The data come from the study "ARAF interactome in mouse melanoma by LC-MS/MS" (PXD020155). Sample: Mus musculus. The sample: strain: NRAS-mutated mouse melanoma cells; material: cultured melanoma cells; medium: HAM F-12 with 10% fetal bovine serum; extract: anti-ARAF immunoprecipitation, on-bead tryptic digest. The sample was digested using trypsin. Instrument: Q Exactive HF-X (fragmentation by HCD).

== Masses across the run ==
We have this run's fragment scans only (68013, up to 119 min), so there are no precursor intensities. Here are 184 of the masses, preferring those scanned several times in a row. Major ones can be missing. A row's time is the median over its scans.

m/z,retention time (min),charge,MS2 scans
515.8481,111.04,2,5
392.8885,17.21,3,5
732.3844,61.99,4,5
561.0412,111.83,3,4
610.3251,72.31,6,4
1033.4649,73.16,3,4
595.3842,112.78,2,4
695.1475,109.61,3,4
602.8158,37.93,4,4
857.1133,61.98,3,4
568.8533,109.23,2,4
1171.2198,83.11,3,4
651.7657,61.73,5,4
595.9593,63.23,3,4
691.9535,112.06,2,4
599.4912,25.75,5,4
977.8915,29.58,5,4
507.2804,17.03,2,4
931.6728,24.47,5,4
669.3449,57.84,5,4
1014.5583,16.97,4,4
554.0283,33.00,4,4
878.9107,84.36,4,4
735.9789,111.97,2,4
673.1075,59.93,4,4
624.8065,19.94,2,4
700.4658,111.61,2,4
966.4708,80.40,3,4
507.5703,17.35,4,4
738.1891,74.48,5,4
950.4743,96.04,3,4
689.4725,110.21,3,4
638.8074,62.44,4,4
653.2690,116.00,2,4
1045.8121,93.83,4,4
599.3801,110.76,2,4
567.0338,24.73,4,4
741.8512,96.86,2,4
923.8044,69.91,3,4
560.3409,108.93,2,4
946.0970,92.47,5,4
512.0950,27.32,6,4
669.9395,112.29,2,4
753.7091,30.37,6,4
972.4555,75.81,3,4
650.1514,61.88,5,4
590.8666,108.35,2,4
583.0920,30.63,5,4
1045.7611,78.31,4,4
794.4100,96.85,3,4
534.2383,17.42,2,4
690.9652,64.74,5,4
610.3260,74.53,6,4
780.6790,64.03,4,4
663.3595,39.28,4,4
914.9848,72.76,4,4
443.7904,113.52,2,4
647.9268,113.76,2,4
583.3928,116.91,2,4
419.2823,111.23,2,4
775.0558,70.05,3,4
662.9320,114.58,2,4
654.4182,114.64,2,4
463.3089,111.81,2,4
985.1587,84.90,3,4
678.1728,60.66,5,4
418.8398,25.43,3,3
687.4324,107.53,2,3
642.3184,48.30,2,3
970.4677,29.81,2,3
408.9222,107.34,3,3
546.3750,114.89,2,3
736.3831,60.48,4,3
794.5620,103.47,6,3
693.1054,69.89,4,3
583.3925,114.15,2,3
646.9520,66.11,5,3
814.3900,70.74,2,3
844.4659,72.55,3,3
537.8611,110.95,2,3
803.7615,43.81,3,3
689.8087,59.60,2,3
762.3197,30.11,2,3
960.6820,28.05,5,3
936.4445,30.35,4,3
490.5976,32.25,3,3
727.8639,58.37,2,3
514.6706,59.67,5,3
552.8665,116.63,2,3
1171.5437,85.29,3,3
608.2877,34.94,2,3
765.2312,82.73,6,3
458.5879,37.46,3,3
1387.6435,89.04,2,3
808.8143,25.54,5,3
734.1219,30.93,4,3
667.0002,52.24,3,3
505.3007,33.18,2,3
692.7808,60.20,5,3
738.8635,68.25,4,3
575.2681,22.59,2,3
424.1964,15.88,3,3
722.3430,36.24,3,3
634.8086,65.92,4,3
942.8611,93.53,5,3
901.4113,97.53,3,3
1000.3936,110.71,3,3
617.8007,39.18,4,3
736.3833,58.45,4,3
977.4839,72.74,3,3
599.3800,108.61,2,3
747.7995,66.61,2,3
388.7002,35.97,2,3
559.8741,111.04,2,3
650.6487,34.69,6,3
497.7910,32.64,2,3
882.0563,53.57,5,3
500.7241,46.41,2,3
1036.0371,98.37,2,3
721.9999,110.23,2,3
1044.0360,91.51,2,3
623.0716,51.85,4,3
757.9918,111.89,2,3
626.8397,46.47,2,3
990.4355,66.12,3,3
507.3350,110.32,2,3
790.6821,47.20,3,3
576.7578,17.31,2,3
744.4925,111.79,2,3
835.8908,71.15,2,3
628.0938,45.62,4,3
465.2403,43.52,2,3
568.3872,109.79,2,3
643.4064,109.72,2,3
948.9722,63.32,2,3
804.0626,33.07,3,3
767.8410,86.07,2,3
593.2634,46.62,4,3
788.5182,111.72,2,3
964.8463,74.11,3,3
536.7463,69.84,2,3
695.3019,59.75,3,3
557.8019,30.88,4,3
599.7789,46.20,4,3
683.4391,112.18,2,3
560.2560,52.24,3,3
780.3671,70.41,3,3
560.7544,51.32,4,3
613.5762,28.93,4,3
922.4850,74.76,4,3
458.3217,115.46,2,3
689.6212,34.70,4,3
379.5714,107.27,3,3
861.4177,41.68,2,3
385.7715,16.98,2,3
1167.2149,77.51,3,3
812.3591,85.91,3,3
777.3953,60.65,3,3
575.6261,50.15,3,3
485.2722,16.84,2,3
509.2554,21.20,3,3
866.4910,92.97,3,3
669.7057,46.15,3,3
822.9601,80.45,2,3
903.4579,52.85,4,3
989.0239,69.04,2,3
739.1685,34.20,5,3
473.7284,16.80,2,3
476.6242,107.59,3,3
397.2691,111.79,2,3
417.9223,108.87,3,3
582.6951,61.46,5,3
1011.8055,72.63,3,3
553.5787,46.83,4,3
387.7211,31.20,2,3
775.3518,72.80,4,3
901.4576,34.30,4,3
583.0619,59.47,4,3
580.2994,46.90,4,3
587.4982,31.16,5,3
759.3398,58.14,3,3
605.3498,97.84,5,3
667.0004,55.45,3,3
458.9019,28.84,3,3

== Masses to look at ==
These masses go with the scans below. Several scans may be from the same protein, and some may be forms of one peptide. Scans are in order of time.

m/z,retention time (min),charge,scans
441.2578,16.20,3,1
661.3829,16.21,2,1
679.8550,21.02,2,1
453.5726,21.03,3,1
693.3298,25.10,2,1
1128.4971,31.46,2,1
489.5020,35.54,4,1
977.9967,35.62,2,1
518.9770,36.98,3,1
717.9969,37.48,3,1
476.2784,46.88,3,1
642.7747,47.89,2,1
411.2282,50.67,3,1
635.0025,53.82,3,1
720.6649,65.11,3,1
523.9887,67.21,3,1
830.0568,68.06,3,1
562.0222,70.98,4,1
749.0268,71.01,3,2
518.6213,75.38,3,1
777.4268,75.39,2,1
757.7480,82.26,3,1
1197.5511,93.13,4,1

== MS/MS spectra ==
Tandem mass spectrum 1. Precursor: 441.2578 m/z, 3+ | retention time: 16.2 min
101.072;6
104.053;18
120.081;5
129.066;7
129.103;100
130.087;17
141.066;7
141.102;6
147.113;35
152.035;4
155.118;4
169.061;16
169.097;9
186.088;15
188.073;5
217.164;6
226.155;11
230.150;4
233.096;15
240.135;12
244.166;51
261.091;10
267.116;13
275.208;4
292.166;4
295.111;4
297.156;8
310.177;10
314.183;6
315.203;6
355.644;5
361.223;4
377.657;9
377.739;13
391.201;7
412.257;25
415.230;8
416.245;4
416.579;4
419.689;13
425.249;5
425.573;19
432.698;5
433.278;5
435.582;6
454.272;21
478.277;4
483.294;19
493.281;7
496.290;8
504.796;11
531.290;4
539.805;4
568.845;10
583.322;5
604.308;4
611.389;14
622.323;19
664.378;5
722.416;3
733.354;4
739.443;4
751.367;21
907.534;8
Top candidate: GQKTPAQKAPAPK - 99%
From: Large ribosomal subunit protein eL14 (Rpl14, Q9CR57)
Labelled peaks:
ion	m/z
y1	147.113
y2	244.166
y3	315.203
y4	412.257
y5	483.294
y6	611.389
y7	739.443
y9	907.534
y9(2+)	454.272
y10(2+)	504.796
y11(2+)	568.845
b2	186.088
b3	314.183
b4	415.230
b6	583.322
b6(2+)	292.166
b11(2+)	539.805
y1-H2O	129.103
y1-NH3	130.087
y2-H2O	226.155
y7-NH3	722.416
b2-NH3	169.061
b3-NH3	297.156
b11-NH3(2+)	531.290
precursor-NH3(3+)	435.582
internal PA-CO	141.102
internal PA	169.097
internal KT	230.150
internal APA	240.135
internal PAQK	425.249
internal PAQKA	496.290
Q immonium	101.072

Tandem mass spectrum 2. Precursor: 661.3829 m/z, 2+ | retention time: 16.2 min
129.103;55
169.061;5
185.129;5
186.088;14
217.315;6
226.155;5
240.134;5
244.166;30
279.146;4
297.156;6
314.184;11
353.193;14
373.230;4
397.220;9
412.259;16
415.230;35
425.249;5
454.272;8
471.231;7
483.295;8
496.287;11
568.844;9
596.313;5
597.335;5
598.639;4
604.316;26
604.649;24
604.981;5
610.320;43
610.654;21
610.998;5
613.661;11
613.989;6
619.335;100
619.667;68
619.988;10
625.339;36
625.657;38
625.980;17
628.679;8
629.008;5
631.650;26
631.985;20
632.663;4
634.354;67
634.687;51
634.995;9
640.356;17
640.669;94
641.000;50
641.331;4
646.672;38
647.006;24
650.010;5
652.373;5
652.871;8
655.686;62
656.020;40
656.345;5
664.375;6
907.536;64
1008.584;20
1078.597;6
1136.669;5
The same neutral mass as scan 1, in a different charge state and at about the same time. The peaks in common include scan 1's b3, b4, y2, y4, y5, y9, y9(2+) and y11(2+).
Top candidate: GQKTPAQKAPAPK - 99%
From: Large ribosomal subunit protein eL14 (Rpl14, Q9CR57)
Labelled peaks:
ion	m/z
y2	244.166
y4	412.259
y5	483.295
y9	907.536
y9(2+)	454.272
y10	1008.584
y11(2+)	568.844
b2	186.088
b3	314.184
b4	415.230
b11	1078.597
y1-H2O	129.103
y2-H2O	226.155
y10-NH3(2+)	496.287
b2-NH3	169.061
b3-NH3	297.156
b4-H2O	397.220
precursor-H2O(2+)	652.373
precursor-NH3(2+)	652.871
internal APA	240.134
internal PAQK	425.249

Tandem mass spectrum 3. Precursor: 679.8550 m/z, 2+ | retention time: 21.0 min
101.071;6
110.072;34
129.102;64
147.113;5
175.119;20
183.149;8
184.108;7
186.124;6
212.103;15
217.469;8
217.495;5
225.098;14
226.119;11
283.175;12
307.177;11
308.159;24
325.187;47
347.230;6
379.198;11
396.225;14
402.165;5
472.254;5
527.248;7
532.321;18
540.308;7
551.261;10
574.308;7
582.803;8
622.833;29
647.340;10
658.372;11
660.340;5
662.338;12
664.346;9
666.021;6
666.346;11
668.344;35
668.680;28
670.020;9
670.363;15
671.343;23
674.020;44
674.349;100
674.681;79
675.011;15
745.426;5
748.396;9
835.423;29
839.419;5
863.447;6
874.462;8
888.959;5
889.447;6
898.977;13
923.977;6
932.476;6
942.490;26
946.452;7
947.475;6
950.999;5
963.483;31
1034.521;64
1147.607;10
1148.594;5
Top candidate: NPIAQSTDGARTK - 99%
From: F-box/SPRY domain-containing protein 1 (Fbxo45, Q8K3B1)
Labelled peaks:
ion	m/z
y1	147.113
y5	532.321
y6	647.340
y7	748.396
y8	835.423
y9	963.483
y10	1034.521
y11	1147.607
y11(2+)	574.308
y12(2+)	622.833
b2	212.103
b3	325.187
b4	396.225
y1-H2O	129.102
y9-NH3	946.452
b3-H2O	307.177
b3-NH3	308.159
b4-NH3	379.198
a2	184.108
precursor-NH3(2+)	671.343
Q immonium	101.071

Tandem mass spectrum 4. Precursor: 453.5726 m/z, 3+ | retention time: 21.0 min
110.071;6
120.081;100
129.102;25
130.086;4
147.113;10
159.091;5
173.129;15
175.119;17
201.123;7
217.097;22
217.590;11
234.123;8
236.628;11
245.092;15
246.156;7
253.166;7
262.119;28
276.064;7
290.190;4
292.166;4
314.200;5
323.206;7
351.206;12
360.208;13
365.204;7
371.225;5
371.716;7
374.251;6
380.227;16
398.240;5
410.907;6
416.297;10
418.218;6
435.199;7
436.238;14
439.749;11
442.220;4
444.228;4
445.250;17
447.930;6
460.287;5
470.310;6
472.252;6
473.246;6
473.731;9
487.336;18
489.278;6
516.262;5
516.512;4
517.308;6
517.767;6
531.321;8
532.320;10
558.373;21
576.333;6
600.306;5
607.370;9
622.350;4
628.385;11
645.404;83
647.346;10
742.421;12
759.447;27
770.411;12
The same neutral mass as scan 3, at another charge and at about the same time. The peaks in common include that scan's y1, y5 and y6.
Top candidate: NPIAQSTDGARTK - 90%
From: F-box/SPRY domain-containing protein 1 (Fbxo45, Q8K3B1)
Labelled peaks:
ion	m/z
y1	147.113
y5	532.320
y6	647.346
y8(2+)	418.218
y10(2+)	517.767
y1-H2O	129.102
y1-NH3	130.086
y9-H2O(2+)	473.246
y9-NH3(2+)	473.731

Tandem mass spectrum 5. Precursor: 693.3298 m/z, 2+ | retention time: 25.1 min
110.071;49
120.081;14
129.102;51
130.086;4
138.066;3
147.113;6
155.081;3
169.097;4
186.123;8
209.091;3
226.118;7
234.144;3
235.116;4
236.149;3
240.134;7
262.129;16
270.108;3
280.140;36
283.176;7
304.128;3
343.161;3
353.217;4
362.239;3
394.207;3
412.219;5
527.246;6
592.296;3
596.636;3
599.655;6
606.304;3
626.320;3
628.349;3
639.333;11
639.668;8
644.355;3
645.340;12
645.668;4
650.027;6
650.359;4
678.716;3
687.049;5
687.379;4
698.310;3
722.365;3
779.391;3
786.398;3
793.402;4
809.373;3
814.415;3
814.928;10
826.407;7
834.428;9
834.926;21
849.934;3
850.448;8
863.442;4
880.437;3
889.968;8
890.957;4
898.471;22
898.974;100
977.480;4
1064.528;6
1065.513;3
Top candidate: SSFSNSADDIKSK - 90%
From: Chromobox protein homolog 5 (Cbx5, Q61686)
Labelled peaks:
ion	m/z
y1	147.113
y2	234.144
y3	362.239
y8	863.442
y9	977.480
y10	1064.528
y11(2+)	606.304
y1-H2O	129.102
y1-NH3	130.086
y6-H2O	687.379
b3-H2O	304.128
F immonium	120.081

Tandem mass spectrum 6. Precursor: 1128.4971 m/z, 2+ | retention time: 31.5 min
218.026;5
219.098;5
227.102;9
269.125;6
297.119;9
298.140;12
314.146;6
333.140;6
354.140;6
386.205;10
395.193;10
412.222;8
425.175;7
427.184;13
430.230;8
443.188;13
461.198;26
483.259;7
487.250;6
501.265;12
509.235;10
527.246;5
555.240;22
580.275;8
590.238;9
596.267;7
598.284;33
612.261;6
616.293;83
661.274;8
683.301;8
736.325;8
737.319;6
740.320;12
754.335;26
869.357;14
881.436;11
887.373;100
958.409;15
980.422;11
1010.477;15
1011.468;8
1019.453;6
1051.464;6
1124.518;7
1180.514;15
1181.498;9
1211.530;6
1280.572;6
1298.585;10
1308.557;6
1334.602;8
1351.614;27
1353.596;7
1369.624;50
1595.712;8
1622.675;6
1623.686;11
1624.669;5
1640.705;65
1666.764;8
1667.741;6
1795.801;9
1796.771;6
Top candidate: ETKAADPPAENSSAPEAEQGGAE - 99%
From: Y-box-binding protein 1 (Ybx1, P62960)
Labelled peaks:
ion	m/z
y2	219.098
y4	333.140
y5	461.198
y6	590.238
y7	661.274
y9	887.373
y10	958.409
y17	1640.705
b4	430.230
b5	501.265
b6	616.293
b9	881.436
b10	1010.477
b11	1124.518
b13	1298.585
b14	1369.624
b16	1595.712
b17	1666.764
b18	1795.801
b21(2+)	1019.453
y5-H2O	443.188
y9-H2O	869.357
y17-H2O	1622.675
y17-NH3	1623.686
b4-H2O	412.222
b5-H2O	483.259
b6-H2O	598.284
b13-H2O	1280.572
b14-H2O	1351.614
internal PE	227.102
internal PAE	298.140
internal QGGA	314.146
internal KAAD	386.205
internal PPAE	395.193
internal PEAE	427.184
internal PPAEN	509.235
internal PEAEQ	555.240
internal PPAENS	596.267
internal PEAEQG	612.261

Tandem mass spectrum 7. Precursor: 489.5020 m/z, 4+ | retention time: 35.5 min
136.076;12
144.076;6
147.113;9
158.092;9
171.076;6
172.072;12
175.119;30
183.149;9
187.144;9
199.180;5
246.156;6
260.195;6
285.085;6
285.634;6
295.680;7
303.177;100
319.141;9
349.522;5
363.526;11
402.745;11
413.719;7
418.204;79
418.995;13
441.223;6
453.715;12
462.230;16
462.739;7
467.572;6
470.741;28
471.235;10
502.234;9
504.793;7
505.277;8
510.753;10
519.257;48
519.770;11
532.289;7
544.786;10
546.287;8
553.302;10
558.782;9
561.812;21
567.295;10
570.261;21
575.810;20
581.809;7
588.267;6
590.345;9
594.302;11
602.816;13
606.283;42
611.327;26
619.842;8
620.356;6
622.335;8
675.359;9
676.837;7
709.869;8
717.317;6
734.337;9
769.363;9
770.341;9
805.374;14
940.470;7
Top candidate: NGFTLHRNPIAQSTDGAR - 99%
From: F-box/SPRY domain-containing protein 1 (Fbxo45, Q8K3B1)
Labelled peaks:
ion	m/z
y1	175.119
y2	246.156
y3	303.177
y4	418.204
y5	519.257
y6	606.283
y7	734.337
y8	805.374
y15(3+)	546.287
b2	172.072
b3	319.141
b7(2+)	413.719
b8	940.470
b8(2+)	470.741
b10(2+)	575.810
b11(2+)	611.327
b12(2+)	675.359
b17(3+)	594.302
y1-NH3	158.092
y6-H2O	588.267
y7-NH3	717.317
b8-NH3(2+)	462.230
b9-NH3(2+)	510.753
b10-NH3(2+)	567.295
b11-NH3(2+)	602.816
b13-H2O(2+)	709.869
a2	144.076

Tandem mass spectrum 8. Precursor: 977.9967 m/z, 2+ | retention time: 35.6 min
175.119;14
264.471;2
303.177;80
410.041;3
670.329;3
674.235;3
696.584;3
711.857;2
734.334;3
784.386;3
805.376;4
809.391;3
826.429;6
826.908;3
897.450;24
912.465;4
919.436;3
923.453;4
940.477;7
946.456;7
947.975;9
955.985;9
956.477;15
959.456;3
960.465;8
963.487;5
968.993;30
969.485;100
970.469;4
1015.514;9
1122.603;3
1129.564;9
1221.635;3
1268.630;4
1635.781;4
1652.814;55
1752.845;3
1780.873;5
The same neutral mass as scan 7, at another charge and at about the same time. Shared peaks include scan 7's b8, y1, y3, y7 and y8.
Top candidate: NGFTLHRNPIAQSTDGAR - 90%
From: F-box/SPRY domain-containing protein 1 (Fbxo45, Q8K3B1)
Labelled peaks:
ion	m/z
y1	175.119
y3	303.177
y7	734.334
y8	805.376
y10	1015.514
y11	1129.564
y13(2+)	711.857
b6	670.329
b7	826.429
b8	940.477
b11	1221.635
b15	1652.814
b15(2+)	826.908
b17	1780.873
y12-NH3	1268.630
y17-NH3(2+)	912.465
b7-NH3	809.391
b8-NH3	923.453
b15-NH3	1635.781
precursor-H2O(2+)	968.993
precursor-NH3(2+)	969.485

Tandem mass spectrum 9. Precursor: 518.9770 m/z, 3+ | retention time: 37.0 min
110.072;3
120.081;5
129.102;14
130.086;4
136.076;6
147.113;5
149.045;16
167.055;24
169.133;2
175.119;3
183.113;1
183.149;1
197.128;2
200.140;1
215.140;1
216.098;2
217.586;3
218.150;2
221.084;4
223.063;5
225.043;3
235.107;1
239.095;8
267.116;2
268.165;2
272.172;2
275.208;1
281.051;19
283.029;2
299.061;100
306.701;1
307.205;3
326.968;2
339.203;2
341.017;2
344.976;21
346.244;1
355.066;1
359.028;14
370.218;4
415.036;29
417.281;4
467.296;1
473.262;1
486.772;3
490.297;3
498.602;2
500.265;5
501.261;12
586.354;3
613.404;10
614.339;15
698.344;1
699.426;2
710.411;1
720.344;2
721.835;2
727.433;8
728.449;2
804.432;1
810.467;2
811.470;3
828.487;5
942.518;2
Top candidate: RNVMILTNPVAAKK - 99%
From: Testin (Tes, P47226)
Labelled peaks:
ion	m/z
y1	147.113
y2	275.208
y3	346.244
y4	417.281
y6	613.404
y6(2+)	307.205
b3	370.218
b4	501.261
b5	614.339
b6	727.433
b7	828.487
b8	942.518
y1-H2O	129.102
y1-NH3	130.086
y8-NH3	811.470
b6-NH3	710.411
b7-H2O	810.467
a4	473.262

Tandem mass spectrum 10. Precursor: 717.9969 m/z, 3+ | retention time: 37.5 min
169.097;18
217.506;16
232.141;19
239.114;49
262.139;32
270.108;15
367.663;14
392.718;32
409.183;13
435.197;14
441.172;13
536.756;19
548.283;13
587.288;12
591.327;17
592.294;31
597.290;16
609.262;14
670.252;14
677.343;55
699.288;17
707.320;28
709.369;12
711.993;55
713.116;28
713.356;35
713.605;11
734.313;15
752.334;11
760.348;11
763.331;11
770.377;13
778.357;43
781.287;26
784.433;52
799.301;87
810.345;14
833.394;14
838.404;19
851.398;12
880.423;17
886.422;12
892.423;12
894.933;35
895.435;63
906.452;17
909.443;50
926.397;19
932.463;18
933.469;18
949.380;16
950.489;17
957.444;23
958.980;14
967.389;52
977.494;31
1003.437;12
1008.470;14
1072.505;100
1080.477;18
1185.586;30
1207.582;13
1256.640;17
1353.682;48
Top candidate: HTMNEGEPAIYAERAGYDK - 99%
From: a variant or close relative of Testin (Tes, P47226)
Labelled peaks:
ion	m/z
y2	262.139
y6	709.369
y7	838.404
y8	909.443
y9	1072.505
y9(2+)	536.756
y10	1185.586
y11	1256.640
y12	1353.682
y12(2+)	677.343
y14(2+)	770.377
y17(2+)	957.444
b2	239.114
b6	670.252
b7	799.301
b9	967.389
b10	1080.477
b18(2+)	1003.437
y8-NH3	892.423
b7-H2O	781.287
b9-H2O	949.380
precursor-H2O(3+)	711.993
internal PA	169.097

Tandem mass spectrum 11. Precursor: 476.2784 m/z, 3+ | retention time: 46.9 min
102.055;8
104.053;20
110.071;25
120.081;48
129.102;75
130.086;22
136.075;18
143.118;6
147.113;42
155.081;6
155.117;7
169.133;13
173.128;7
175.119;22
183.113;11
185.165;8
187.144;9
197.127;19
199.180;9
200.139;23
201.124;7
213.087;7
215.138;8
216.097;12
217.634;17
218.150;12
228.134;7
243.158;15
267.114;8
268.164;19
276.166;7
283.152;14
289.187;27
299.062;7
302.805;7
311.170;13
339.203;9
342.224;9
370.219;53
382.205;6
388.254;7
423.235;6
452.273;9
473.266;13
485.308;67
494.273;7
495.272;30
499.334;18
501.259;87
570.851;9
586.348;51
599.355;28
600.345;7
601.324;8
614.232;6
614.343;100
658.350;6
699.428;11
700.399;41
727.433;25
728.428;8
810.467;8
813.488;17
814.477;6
Relative to scan 9, the neutral mass is about 128.10 Da lighter. Shared peaks include scan 9's b3, b4, b5, b6 and y1. Shifted by that mass, divided by the ion's charge: that scan's y3 to 218.150 (y2 here), y4 to 289.187 (y3 here), y6 to 485.308 (y5 here), y6(2+) to 243.158 (y5(2+) here).
Top candidate: RNVMILTNPVAAK - 99%
From: Testin (Tes, P47226)
Labelled peaks:
ion	m/z
y1	147.113
y2	218.150
y3	289.187
y4	388.254
y5	485.308
y5(2+)	243.158
y6	599.355
y7	700.399
y8	813.488
b3	370.219
b4	501.259
b5	614.343
b6	727.433
y1-H2O	129.102
y1-NH3	130.086
y2-H2O	200.139
y2-NH3	201.124
b7-H2O	810.467
a3	342.224
a4	473.266
a5	586.348
internal PV-CO	169.133
internal LT-CO	187.144
internal PV	197.127
internal LT	215.138
internal TN	216.097
internal PVA	268.164
internal NPV	311.170
internal PVAA	339.203
M immonium	104.053

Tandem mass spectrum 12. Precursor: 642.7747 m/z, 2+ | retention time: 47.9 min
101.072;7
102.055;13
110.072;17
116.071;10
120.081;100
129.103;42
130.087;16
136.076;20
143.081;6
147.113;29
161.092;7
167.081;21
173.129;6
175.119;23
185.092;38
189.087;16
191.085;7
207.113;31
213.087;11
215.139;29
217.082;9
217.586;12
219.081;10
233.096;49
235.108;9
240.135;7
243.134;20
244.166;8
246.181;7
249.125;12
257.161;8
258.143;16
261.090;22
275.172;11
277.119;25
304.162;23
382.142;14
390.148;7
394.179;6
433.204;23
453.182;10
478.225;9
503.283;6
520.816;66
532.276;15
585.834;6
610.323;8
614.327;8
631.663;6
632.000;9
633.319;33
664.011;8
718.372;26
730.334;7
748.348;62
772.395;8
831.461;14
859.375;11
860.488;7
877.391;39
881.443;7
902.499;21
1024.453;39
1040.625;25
Top candidate: EMFEDTVEER - 99%
From: Histone-binding protein RBBP7 (Rbbp7, Q60973)
Labelled peaks:
ion	m/z
y1	175.119
y2	304.162
y3	433.204
y4	532.276
y5	633.319
y6	748.348
y7	877.391
y8	1024.453
b2	261.090
y6-H2O	730.334
y7-H2O	859.375
b3-H2O	390.148
a1	102.055
a2	233.096
F immonium	120.081
Looks chimeric with: SFM(+15.99)ALSQDIQK, 2+, precursor 642.32. Ions: y1 147.113, b2 235.108, y2 275.172, b3 382.142, b4 453.182, y4 503.283, y6 718.372, y7 831.461, y8 902.499

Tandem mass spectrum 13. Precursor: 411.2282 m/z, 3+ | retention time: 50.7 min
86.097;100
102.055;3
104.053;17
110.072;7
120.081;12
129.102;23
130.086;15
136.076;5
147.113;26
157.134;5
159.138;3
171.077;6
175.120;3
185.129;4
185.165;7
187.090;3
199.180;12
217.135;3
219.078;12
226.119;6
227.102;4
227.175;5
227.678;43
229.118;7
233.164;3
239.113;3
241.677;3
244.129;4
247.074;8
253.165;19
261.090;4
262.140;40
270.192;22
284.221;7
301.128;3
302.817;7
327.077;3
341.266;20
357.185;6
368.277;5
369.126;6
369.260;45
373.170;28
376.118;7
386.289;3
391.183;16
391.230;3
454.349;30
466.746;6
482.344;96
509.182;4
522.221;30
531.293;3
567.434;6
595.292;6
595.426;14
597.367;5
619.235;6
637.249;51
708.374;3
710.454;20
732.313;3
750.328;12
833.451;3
Top candidate: IRVILDMEDK - 99%
From: F-box/SPRY domain-containing protein 1 (Fbxo45, Q8K3B1)
Labelled peaks:
ion	m/z
y1	147.113
y2	262.140
y3	391.183
y4	522.221
y5	637.249
y6	750.328
b2	270.192
b3	369.260
b4	482.344
b4(2+)	241.677
b5	595.426
b6	710.454
y1-H2O	129.102
y1-NH3	130.086
y2-H2O	244.129
y3-H2O	373.170
y3-H2O(2+)	187.090
y5-H2O	619.235
b2-NH3	253.165
b4-NH3(2+)	233.164
a3	341.266
a4	454.349
a5	567.434
internal IL-CO	199.180
internal DM-CO	219.078
internal IL	227.175
internal LD	229.118
internal DM	247.074
internal ME	261.090
internal DME	376.118
L/I immonium	86.097
E immonium	102.055
M immonium	104.053

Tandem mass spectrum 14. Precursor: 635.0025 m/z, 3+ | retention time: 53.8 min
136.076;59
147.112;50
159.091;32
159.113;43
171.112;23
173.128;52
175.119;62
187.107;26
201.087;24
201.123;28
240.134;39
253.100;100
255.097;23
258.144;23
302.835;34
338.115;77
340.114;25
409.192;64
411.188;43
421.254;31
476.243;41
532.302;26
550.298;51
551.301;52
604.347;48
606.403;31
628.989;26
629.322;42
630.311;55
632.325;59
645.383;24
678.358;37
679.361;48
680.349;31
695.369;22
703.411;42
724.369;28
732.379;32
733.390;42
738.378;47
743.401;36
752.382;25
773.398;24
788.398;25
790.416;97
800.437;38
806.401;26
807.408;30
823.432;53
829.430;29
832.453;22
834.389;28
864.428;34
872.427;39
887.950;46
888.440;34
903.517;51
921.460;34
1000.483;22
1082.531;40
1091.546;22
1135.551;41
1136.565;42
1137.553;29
Top candidate: KEAVSDLEQLWKQNSK - 99%
From: Signal recognition particle subunit SRP72 (Srp72, F8VQC1)
Labelled peaks:
ion	m/z
y1	147.112
y4	476.243
y5	604.347
y6	790.416
y7	903.517
y12(2+)	738.378
y14(2+)	823.432
y15(2+)	887.950
b2	258.144
b6	630.311
b7	743.401
b8	872.427
b9	1000.483
y6-NH3	773.398
b2-H2O	240.134
precursor-H2O(3+)	628.989
precursor-NH3(3+)	629.322
W immonium	159.091

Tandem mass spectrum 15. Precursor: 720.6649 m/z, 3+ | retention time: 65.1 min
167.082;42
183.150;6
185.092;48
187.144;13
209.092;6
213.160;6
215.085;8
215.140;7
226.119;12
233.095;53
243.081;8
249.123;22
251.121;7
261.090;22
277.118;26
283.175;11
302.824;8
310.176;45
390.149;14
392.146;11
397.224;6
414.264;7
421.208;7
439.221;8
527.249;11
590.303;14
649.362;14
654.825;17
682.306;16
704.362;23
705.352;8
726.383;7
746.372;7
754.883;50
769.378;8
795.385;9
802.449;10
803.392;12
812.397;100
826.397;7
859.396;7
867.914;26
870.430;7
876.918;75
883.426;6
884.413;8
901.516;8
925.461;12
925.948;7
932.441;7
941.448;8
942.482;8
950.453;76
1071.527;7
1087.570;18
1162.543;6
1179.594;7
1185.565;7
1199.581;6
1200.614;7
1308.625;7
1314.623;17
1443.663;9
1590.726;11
Top candidate: EMFEDTVEERVINEEYK - 99%
From: Histone-binding protein RBBP7 (Rbbp7, Q60973)
Labelled peaks:
ion	m/z
y2	310.176
y3	439.221
y5	682.306
y6	795.385
y9	1179.594
y9(2+)	590.303
y10(2+)	654.825
y11(2+)	704.362
y12(2+)	754.883
y13(2+)	812.397
y14(2+)	876.918
y15(2+)	950.453
b2	261.090
y3-H2O	421.208
y12-NH3(2+)	746.372
y13-H2O(2+)	803.392
y14-H2O(2+)	867.914
y15-H2O(2+)	941.448
b2-H2O	243.081
b3-H2O	390.149
a2	233.095
internal VI	213.160
internal FE-CO	249.123
internal FE	277.118
internal FED	392.146

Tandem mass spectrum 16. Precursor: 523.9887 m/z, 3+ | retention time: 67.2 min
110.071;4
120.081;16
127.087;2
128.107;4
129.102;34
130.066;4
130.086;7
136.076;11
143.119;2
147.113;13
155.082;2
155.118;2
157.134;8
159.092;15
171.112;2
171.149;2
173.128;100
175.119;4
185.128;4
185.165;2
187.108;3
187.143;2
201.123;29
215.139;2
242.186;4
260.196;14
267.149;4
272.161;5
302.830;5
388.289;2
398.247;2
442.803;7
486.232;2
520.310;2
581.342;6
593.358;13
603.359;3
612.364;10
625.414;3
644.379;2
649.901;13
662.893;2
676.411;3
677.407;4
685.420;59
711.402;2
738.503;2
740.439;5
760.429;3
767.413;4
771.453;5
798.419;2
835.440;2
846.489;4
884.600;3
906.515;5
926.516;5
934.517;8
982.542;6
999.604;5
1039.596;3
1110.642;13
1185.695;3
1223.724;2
Top candidate: TVALWDLRNLKLK - 99%
From: Histone-binding protein RBBP7 (Rbbp7, Q60973) (or a close relative)
Labelled peaks:
ion	m/z
y1	147.113
y2	260.196
y3	388.289
y7	884.600
y7(2+)	442.803
y9	1185.695
y9(2+)	593.358
y10(2+)	649.901
y11(2+)	685.420
b2	201.123
b3	272.161
y1-H2O	129.102
y1-NH3	130.086
y2-H2O	242.186
y11-H2O(2+)	676.411
a2	173.128
internal VA-CO	143.119
internal AL-CO	157.134
internal VA	171.112
internal AL	185.128
internal ALWD	486.232
W immonium	159.092

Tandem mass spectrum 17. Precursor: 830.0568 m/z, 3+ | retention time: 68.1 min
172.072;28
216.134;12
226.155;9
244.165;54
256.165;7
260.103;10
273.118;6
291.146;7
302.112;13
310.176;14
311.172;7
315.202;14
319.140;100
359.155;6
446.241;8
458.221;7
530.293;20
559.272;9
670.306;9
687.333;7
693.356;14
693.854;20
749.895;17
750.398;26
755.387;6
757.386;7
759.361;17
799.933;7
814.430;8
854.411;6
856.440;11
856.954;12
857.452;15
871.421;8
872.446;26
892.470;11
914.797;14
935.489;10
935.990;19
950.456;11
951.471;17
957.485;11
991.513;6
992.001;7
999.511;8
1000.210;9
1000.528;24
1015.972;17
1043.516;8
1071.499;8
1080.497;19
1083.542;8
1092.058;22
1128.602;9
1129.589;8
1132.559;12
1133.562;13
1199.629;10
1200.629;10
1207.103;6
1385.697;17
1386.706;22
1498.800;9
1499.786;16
Top candidate: (+42.01)-ASKEMFEDTVEERVINEEYK - 60%; or none of these - 40%
From: Histone-binding protein RBBP7 (Rbbp7, Q60973), if the peptide is right
Labelled peaks:
ion	m/z
y2	310.176
y15(2+)	950.456
y16(2+)	1015.972
y17(2+)	1080.497
b4	458.221
y17-H2O(2+)	1071.499
b3-H2O	311.172

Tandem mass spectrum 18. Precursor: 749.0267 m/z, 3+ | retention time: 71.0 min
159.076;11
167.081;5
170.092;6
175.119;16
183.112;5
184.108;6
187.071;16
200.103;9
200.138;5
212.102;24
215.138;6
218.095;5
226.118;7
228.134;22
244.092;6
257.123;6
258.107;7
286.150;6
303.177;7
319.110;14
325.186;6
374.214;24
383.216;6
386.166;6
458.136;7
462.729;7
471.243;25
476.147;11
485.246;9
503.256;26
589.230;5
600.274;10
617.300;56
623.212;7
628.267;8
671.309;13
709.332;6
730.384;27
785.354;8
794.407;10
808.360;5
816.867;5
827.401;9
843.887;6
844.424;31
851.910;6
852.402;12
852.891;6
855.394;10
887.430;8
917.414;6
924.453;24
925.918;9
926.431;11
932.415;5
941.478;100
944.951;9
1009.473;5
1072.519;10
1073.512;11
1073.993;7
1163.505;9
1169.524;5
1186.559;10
Top candidate: VGAEDADGIDMAYRVLADHAR - 90%
From: Alanine--tRNA ligase, cytoplasmic (Aars1, Q8BGQ7)
Labelled peaks:
ion	m/z
y1	175.119
y3	383.216
y14(2+)	794.407
y16(2+)	887.430
y17(2+)	944.951
y18(2+)	1009.473
b3	228.134
a3	200.138

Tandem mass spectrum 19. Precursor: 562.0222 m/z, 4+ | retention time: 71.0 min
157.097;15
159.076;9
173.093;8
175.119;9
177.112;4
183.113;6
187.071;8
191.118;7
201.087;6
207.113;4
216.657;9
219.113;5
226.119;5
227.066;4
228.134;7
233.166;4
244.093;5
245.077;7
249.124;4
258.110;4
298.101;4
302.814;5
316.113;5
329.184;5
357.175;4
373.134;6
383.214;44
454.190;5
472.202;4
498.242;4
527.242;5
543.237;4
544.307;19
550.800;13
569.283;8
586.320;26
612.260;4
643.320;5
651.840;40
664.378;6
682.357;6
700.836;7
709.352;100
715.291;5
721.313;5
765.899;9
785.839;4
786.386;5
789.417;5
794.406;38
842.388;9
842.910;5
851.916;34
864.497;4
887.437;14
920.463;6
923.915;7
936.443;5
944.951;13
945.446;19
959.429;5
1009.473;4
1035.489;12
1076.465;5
Same neutral mass as scan 18, at another charge and at about the same time. Recurring here: scan 18's b3, y1, y3, y14(2+), y16(2+), y17(2+) and y18(2+).
Top candidate: VGAEDADGIDMAYRVLADHAR - 99%
From: Alanine--tRNA ligase, cytoplasmic (Aars1, Q8BGQ7)
Labelled peaks:
ion	m/z
y1	175.119
y3	383.214
y4	498.242
y5	569.283
y6	682.357
y9(2+)	550.800
y10(2+)	586.320
y11(2+)	651.840
y12(2+)	709.352
y13(2+)	765.899
y14(2+)	794.406
y15(2+)	851.916
y16(2+)	887.437
y17(2+)	944.951
y18(2+)	1009.473
b2	157.097
b3	228.134
b4	357.175
b5	472.202
b6	543.237
b8	715.291
y11-NH3(2+)	643.320
y12-NH3(2+)	700.836
y15-H2O(2+)	842.910
y17-NH3(2+)	936.443
b5-H2O	454.190
a4	329.184
internal DA-CO	159.076
internal AE-CO	173.093
internal DA	187.071
internal AE	201.087
internal ED-H2O	227.066
internal ADG	244.093
internal ED	245.077
internal GAE	258.110
internal AED-H2O	298.101
internal AED	316.113
internal GAED	373.134
y17(2+) 13C	945.446

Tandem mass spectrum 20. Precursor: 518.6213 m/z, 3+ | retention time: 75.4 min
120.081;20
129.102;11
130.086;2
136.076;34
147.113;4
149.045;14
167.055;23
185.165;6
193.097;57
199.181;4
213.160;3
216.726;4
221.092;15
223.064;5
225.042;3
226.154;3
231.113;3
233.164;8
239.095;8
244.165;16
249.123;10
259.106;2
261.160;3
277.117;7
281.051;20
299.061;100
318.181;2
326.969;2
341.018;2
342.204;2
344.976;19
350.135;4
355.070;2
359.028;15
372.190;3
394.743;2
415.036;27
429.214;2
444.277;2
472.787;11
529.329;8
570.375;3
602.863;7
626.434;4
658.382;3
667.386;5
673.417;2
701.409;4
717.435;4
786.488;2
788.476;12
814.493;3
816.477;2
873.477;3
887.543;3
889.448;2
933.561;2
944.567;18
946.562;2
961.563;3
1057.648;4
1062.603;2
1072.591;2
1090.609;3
Top candidate: GYEFLGVAFRGLPK - 99%
From: F-box/SPRY domain-containing protein 1 (Fbxo45, Q8K3B1)
Labelled peaks:
ion	m/z
y1	147.113
y2	244.165
y5	570.375
y6	717.435
y7	788.476
y7(2+)	394.743
y8	887.543
y8(2+)	444.277
y9	944.567
y9(2+)	472.787
y10	1057.648
y10(2+)	529.329
y11(2+)	602.863
y12(2+)	667.386
b2	221.092
b3	350.135
y1-H2O	129.102
y1-NH3	130.086
y2-H2O	226.154
y12-H2O(2+)	658.382
a2	193.097
internal FL-CO	233.164
internal EF-CO	249.123
internal EF-H2O	259.106
internal FL	261.160
internal EF	277.117
internal FLG	318.181
F immonium	120.081
Y immonium	136.076

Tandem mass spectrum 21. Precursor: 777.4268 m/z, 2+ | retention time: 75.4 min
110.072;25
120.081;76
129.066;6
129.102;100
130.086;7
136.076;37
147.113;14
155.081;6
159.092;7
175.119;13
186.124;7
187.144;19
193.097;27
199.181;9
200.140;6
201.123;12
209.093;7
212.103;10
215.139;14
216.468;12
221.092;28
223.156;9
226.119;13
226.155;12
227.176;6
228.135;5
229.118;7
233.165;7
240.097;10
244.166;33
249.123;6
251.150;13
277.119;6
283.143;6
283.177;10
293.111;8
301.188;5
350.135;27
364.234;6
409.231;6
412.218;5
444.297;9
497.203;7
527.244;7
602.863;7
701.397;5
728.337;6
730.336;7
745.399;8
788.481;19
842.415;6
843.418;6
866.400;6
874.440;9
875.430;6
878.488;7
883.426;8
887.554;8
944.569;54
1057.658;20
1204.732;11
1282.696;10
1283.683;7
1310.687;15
Same neutral mass as scan 20, in a different charge state and at about the same time. The peaks in common include that scan's b3, y1, y2, y7, y8, y9, y10 and y11(2+).
Top candidate: GYEFLGVAFRGLPK - 99%
From: F-box/SPRY domain-containing protein 1 (Fbxo45, Q8K3B1)
Labelled peaks:
ion	m/z
y1	147.113
y2	244.166
y7	788.481
y8	887.554
y9	944.569
y10	1057.658
y11	1204.732
y11(2+)	602.863
b2	221.092
b3	350.135
b4	497.203
b12	1310.687
y1-H2O	129.102
y1-NH3	130.086
y2-H2O	226.155
a2	193.097
a12	1282.696
internal GVA	228.135
internal EF-CO	249.123
internal EF	277.119
internal YE	293.111
F immonium	120.081
Y immonium	136.076

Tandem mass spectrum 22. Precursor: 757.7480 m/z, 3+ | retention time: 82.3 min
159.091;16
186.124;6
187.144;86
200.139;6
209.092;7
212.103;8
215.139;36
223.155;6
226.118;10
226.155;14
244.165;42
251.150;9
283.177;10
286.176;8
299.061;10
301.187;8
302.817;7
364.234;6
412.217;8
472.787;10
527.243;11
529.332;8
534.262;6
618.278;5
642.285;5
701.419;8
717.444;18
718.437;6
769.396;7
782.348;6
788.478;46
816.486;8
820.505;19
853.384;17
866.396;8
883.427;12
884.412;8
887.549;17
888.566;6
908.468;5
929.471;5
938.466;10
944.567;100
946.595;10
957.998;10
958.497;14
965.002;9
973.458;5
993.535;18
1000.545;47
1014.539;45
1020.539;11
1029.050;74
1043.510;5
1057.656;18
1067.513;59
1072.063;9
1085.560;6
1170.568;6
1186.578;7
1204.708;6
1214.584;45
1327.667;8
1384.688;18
Against scan 20, the neutral mass is about 717.38 Da heavier. Recurring here: scan 20's y2, y6, y7, y8, y9, y9(2+), y10 and y10(2+). Shifted by that mass: scan 20's b2 to 938.466 (b8 here), b3 to 1067.513 (b9 here).
Top candidate: TLAFERGYEFLGVAFRGLPK - 99%
From: F-box/SPRY domain-containing protein 1 (Fbxo45, Q8K3B1)
Labelled peaks:
ion	m/z
y2	244.165
y6	717.444
y7	788.478
y8	887.549
y9	944.567
y9(2+)	472.787
y10	1057.656
y10(2+)	529.332
y11	1204.708
y17(2+)	993.535
y18(2+)	1029.050
b2	215.139
b3	286.176
b8	938.466
b9	1067.513
b9(2+)	534.262
b10	1214.584
b11	1327.667
b12	1384.688
b17(2+)	957.998
b18(2+)	1014.539
y2-H2O	226.155
y18-NH3(2+)	1020.539
b14-NH3(2+)	769.396
a2	187.144
b17(2+) 13C	958.497

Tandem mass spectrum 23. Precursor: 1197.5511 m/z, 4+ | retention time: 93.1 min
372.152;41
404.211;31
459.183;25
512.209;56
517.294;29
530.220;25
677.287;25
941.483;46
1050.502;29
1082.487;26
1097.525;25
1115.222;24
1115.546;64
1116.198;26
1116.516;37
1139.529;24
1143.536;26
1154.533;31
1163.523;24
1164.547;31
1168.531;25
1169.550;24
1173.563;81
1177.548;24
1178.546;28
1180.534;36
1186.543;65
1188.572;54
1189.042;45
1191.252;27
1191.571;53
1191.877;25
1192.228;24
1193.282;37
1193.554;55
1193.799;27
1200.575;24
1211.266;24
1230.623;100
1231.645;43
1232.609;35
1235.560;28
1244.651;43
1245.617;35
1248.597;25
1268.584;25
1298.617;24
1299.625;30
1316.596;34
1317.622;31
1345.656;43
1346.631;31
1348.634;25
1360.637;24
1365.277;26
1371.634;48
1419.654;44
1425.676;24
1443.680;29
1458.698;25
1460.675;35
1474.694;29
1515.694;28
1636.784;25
Top candidate: none found

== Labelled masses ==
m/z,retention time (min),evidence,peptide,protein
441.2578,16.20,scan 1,GQKTPAQKAPAPK,Rpl14
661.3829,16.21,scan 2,GQKTPAQKAPAPK,Rpl14
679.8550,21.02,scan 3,NPIAQSTDGARTK,Fbxo45
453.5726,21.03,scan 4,NPIAQSTDGARTK,Fbxo45
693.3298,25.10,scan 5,SSFSNSADDIKSK,Cbx5
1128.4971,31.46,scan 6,ETKAADPPAENSSAPEAEQGGAE,Ybx1
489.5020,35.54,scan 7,NGFTLHRNPIAQSTDGAR,Fbxo45
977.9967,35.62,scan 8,NGFTLHRNPIAQSTDGAR,Fbxo45
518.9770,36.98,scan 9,RNVMILTNPVAAKK,Tes
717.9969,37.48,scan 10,HTMNEGEPAIYAERAGYDK,a variant or close relative of Tes
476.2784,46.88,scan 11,RNVMILTNPVAAK,Tes
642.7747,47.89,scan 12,EMFEDTVEER,Rbbp7
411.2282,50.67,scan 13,IRVILDMEDK,Fbxo45
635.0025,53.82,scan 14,KEAVSDLEQLWKQNSK,Srp72
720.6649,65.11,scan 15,EMFEDTVEERVINEEYK,Rbbp7
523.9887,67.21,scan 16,TVALWDLRNLKLK,Rbbp7 (or a close relative)
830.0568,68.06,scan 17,(+42.01)-ASKEMFEDTVEERVINEEYK (uncertain),"Rbbp7, if the peptide is right"
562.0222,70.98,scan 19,VGAEDADGIDMAYRVLADHAR,Aars1
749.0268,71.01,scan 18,VGAEDADGIDMAYRVLADHAR,Aars1
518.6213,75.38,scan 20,GYEFLGVAFRGLPK,Fbxo45
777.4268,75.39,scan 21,GYEFLGVAFRGLPK,Fbxo45
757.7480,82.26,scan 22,TLAFERGYEFLGVAFRGLPK,Fbxo45
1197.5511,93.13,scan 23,unknown,-

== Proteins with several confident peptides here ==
- Scans 3, 4, 7, 8, 13, 20, 21 and 22: 5 peptides of F-box/SPRY domain-containing protein 1 (Fbxo45, Q8K3B1). These scans cover residues 128-147 and 230-259 of its 286 residues.
- Scans 9, 10 and 11: 3 peptides of Testin (Tes, P47226) or of its close relatives.
- Scans 12, 15 and 16: 3 peptides of Histone-binding protein RBBP7 (Rbbp7, Q60973). These scans cover residues 5-21 and 296-308 of its 425 residues. 1 of the peptides could also come from a close relative. Scan 17 may belong here too.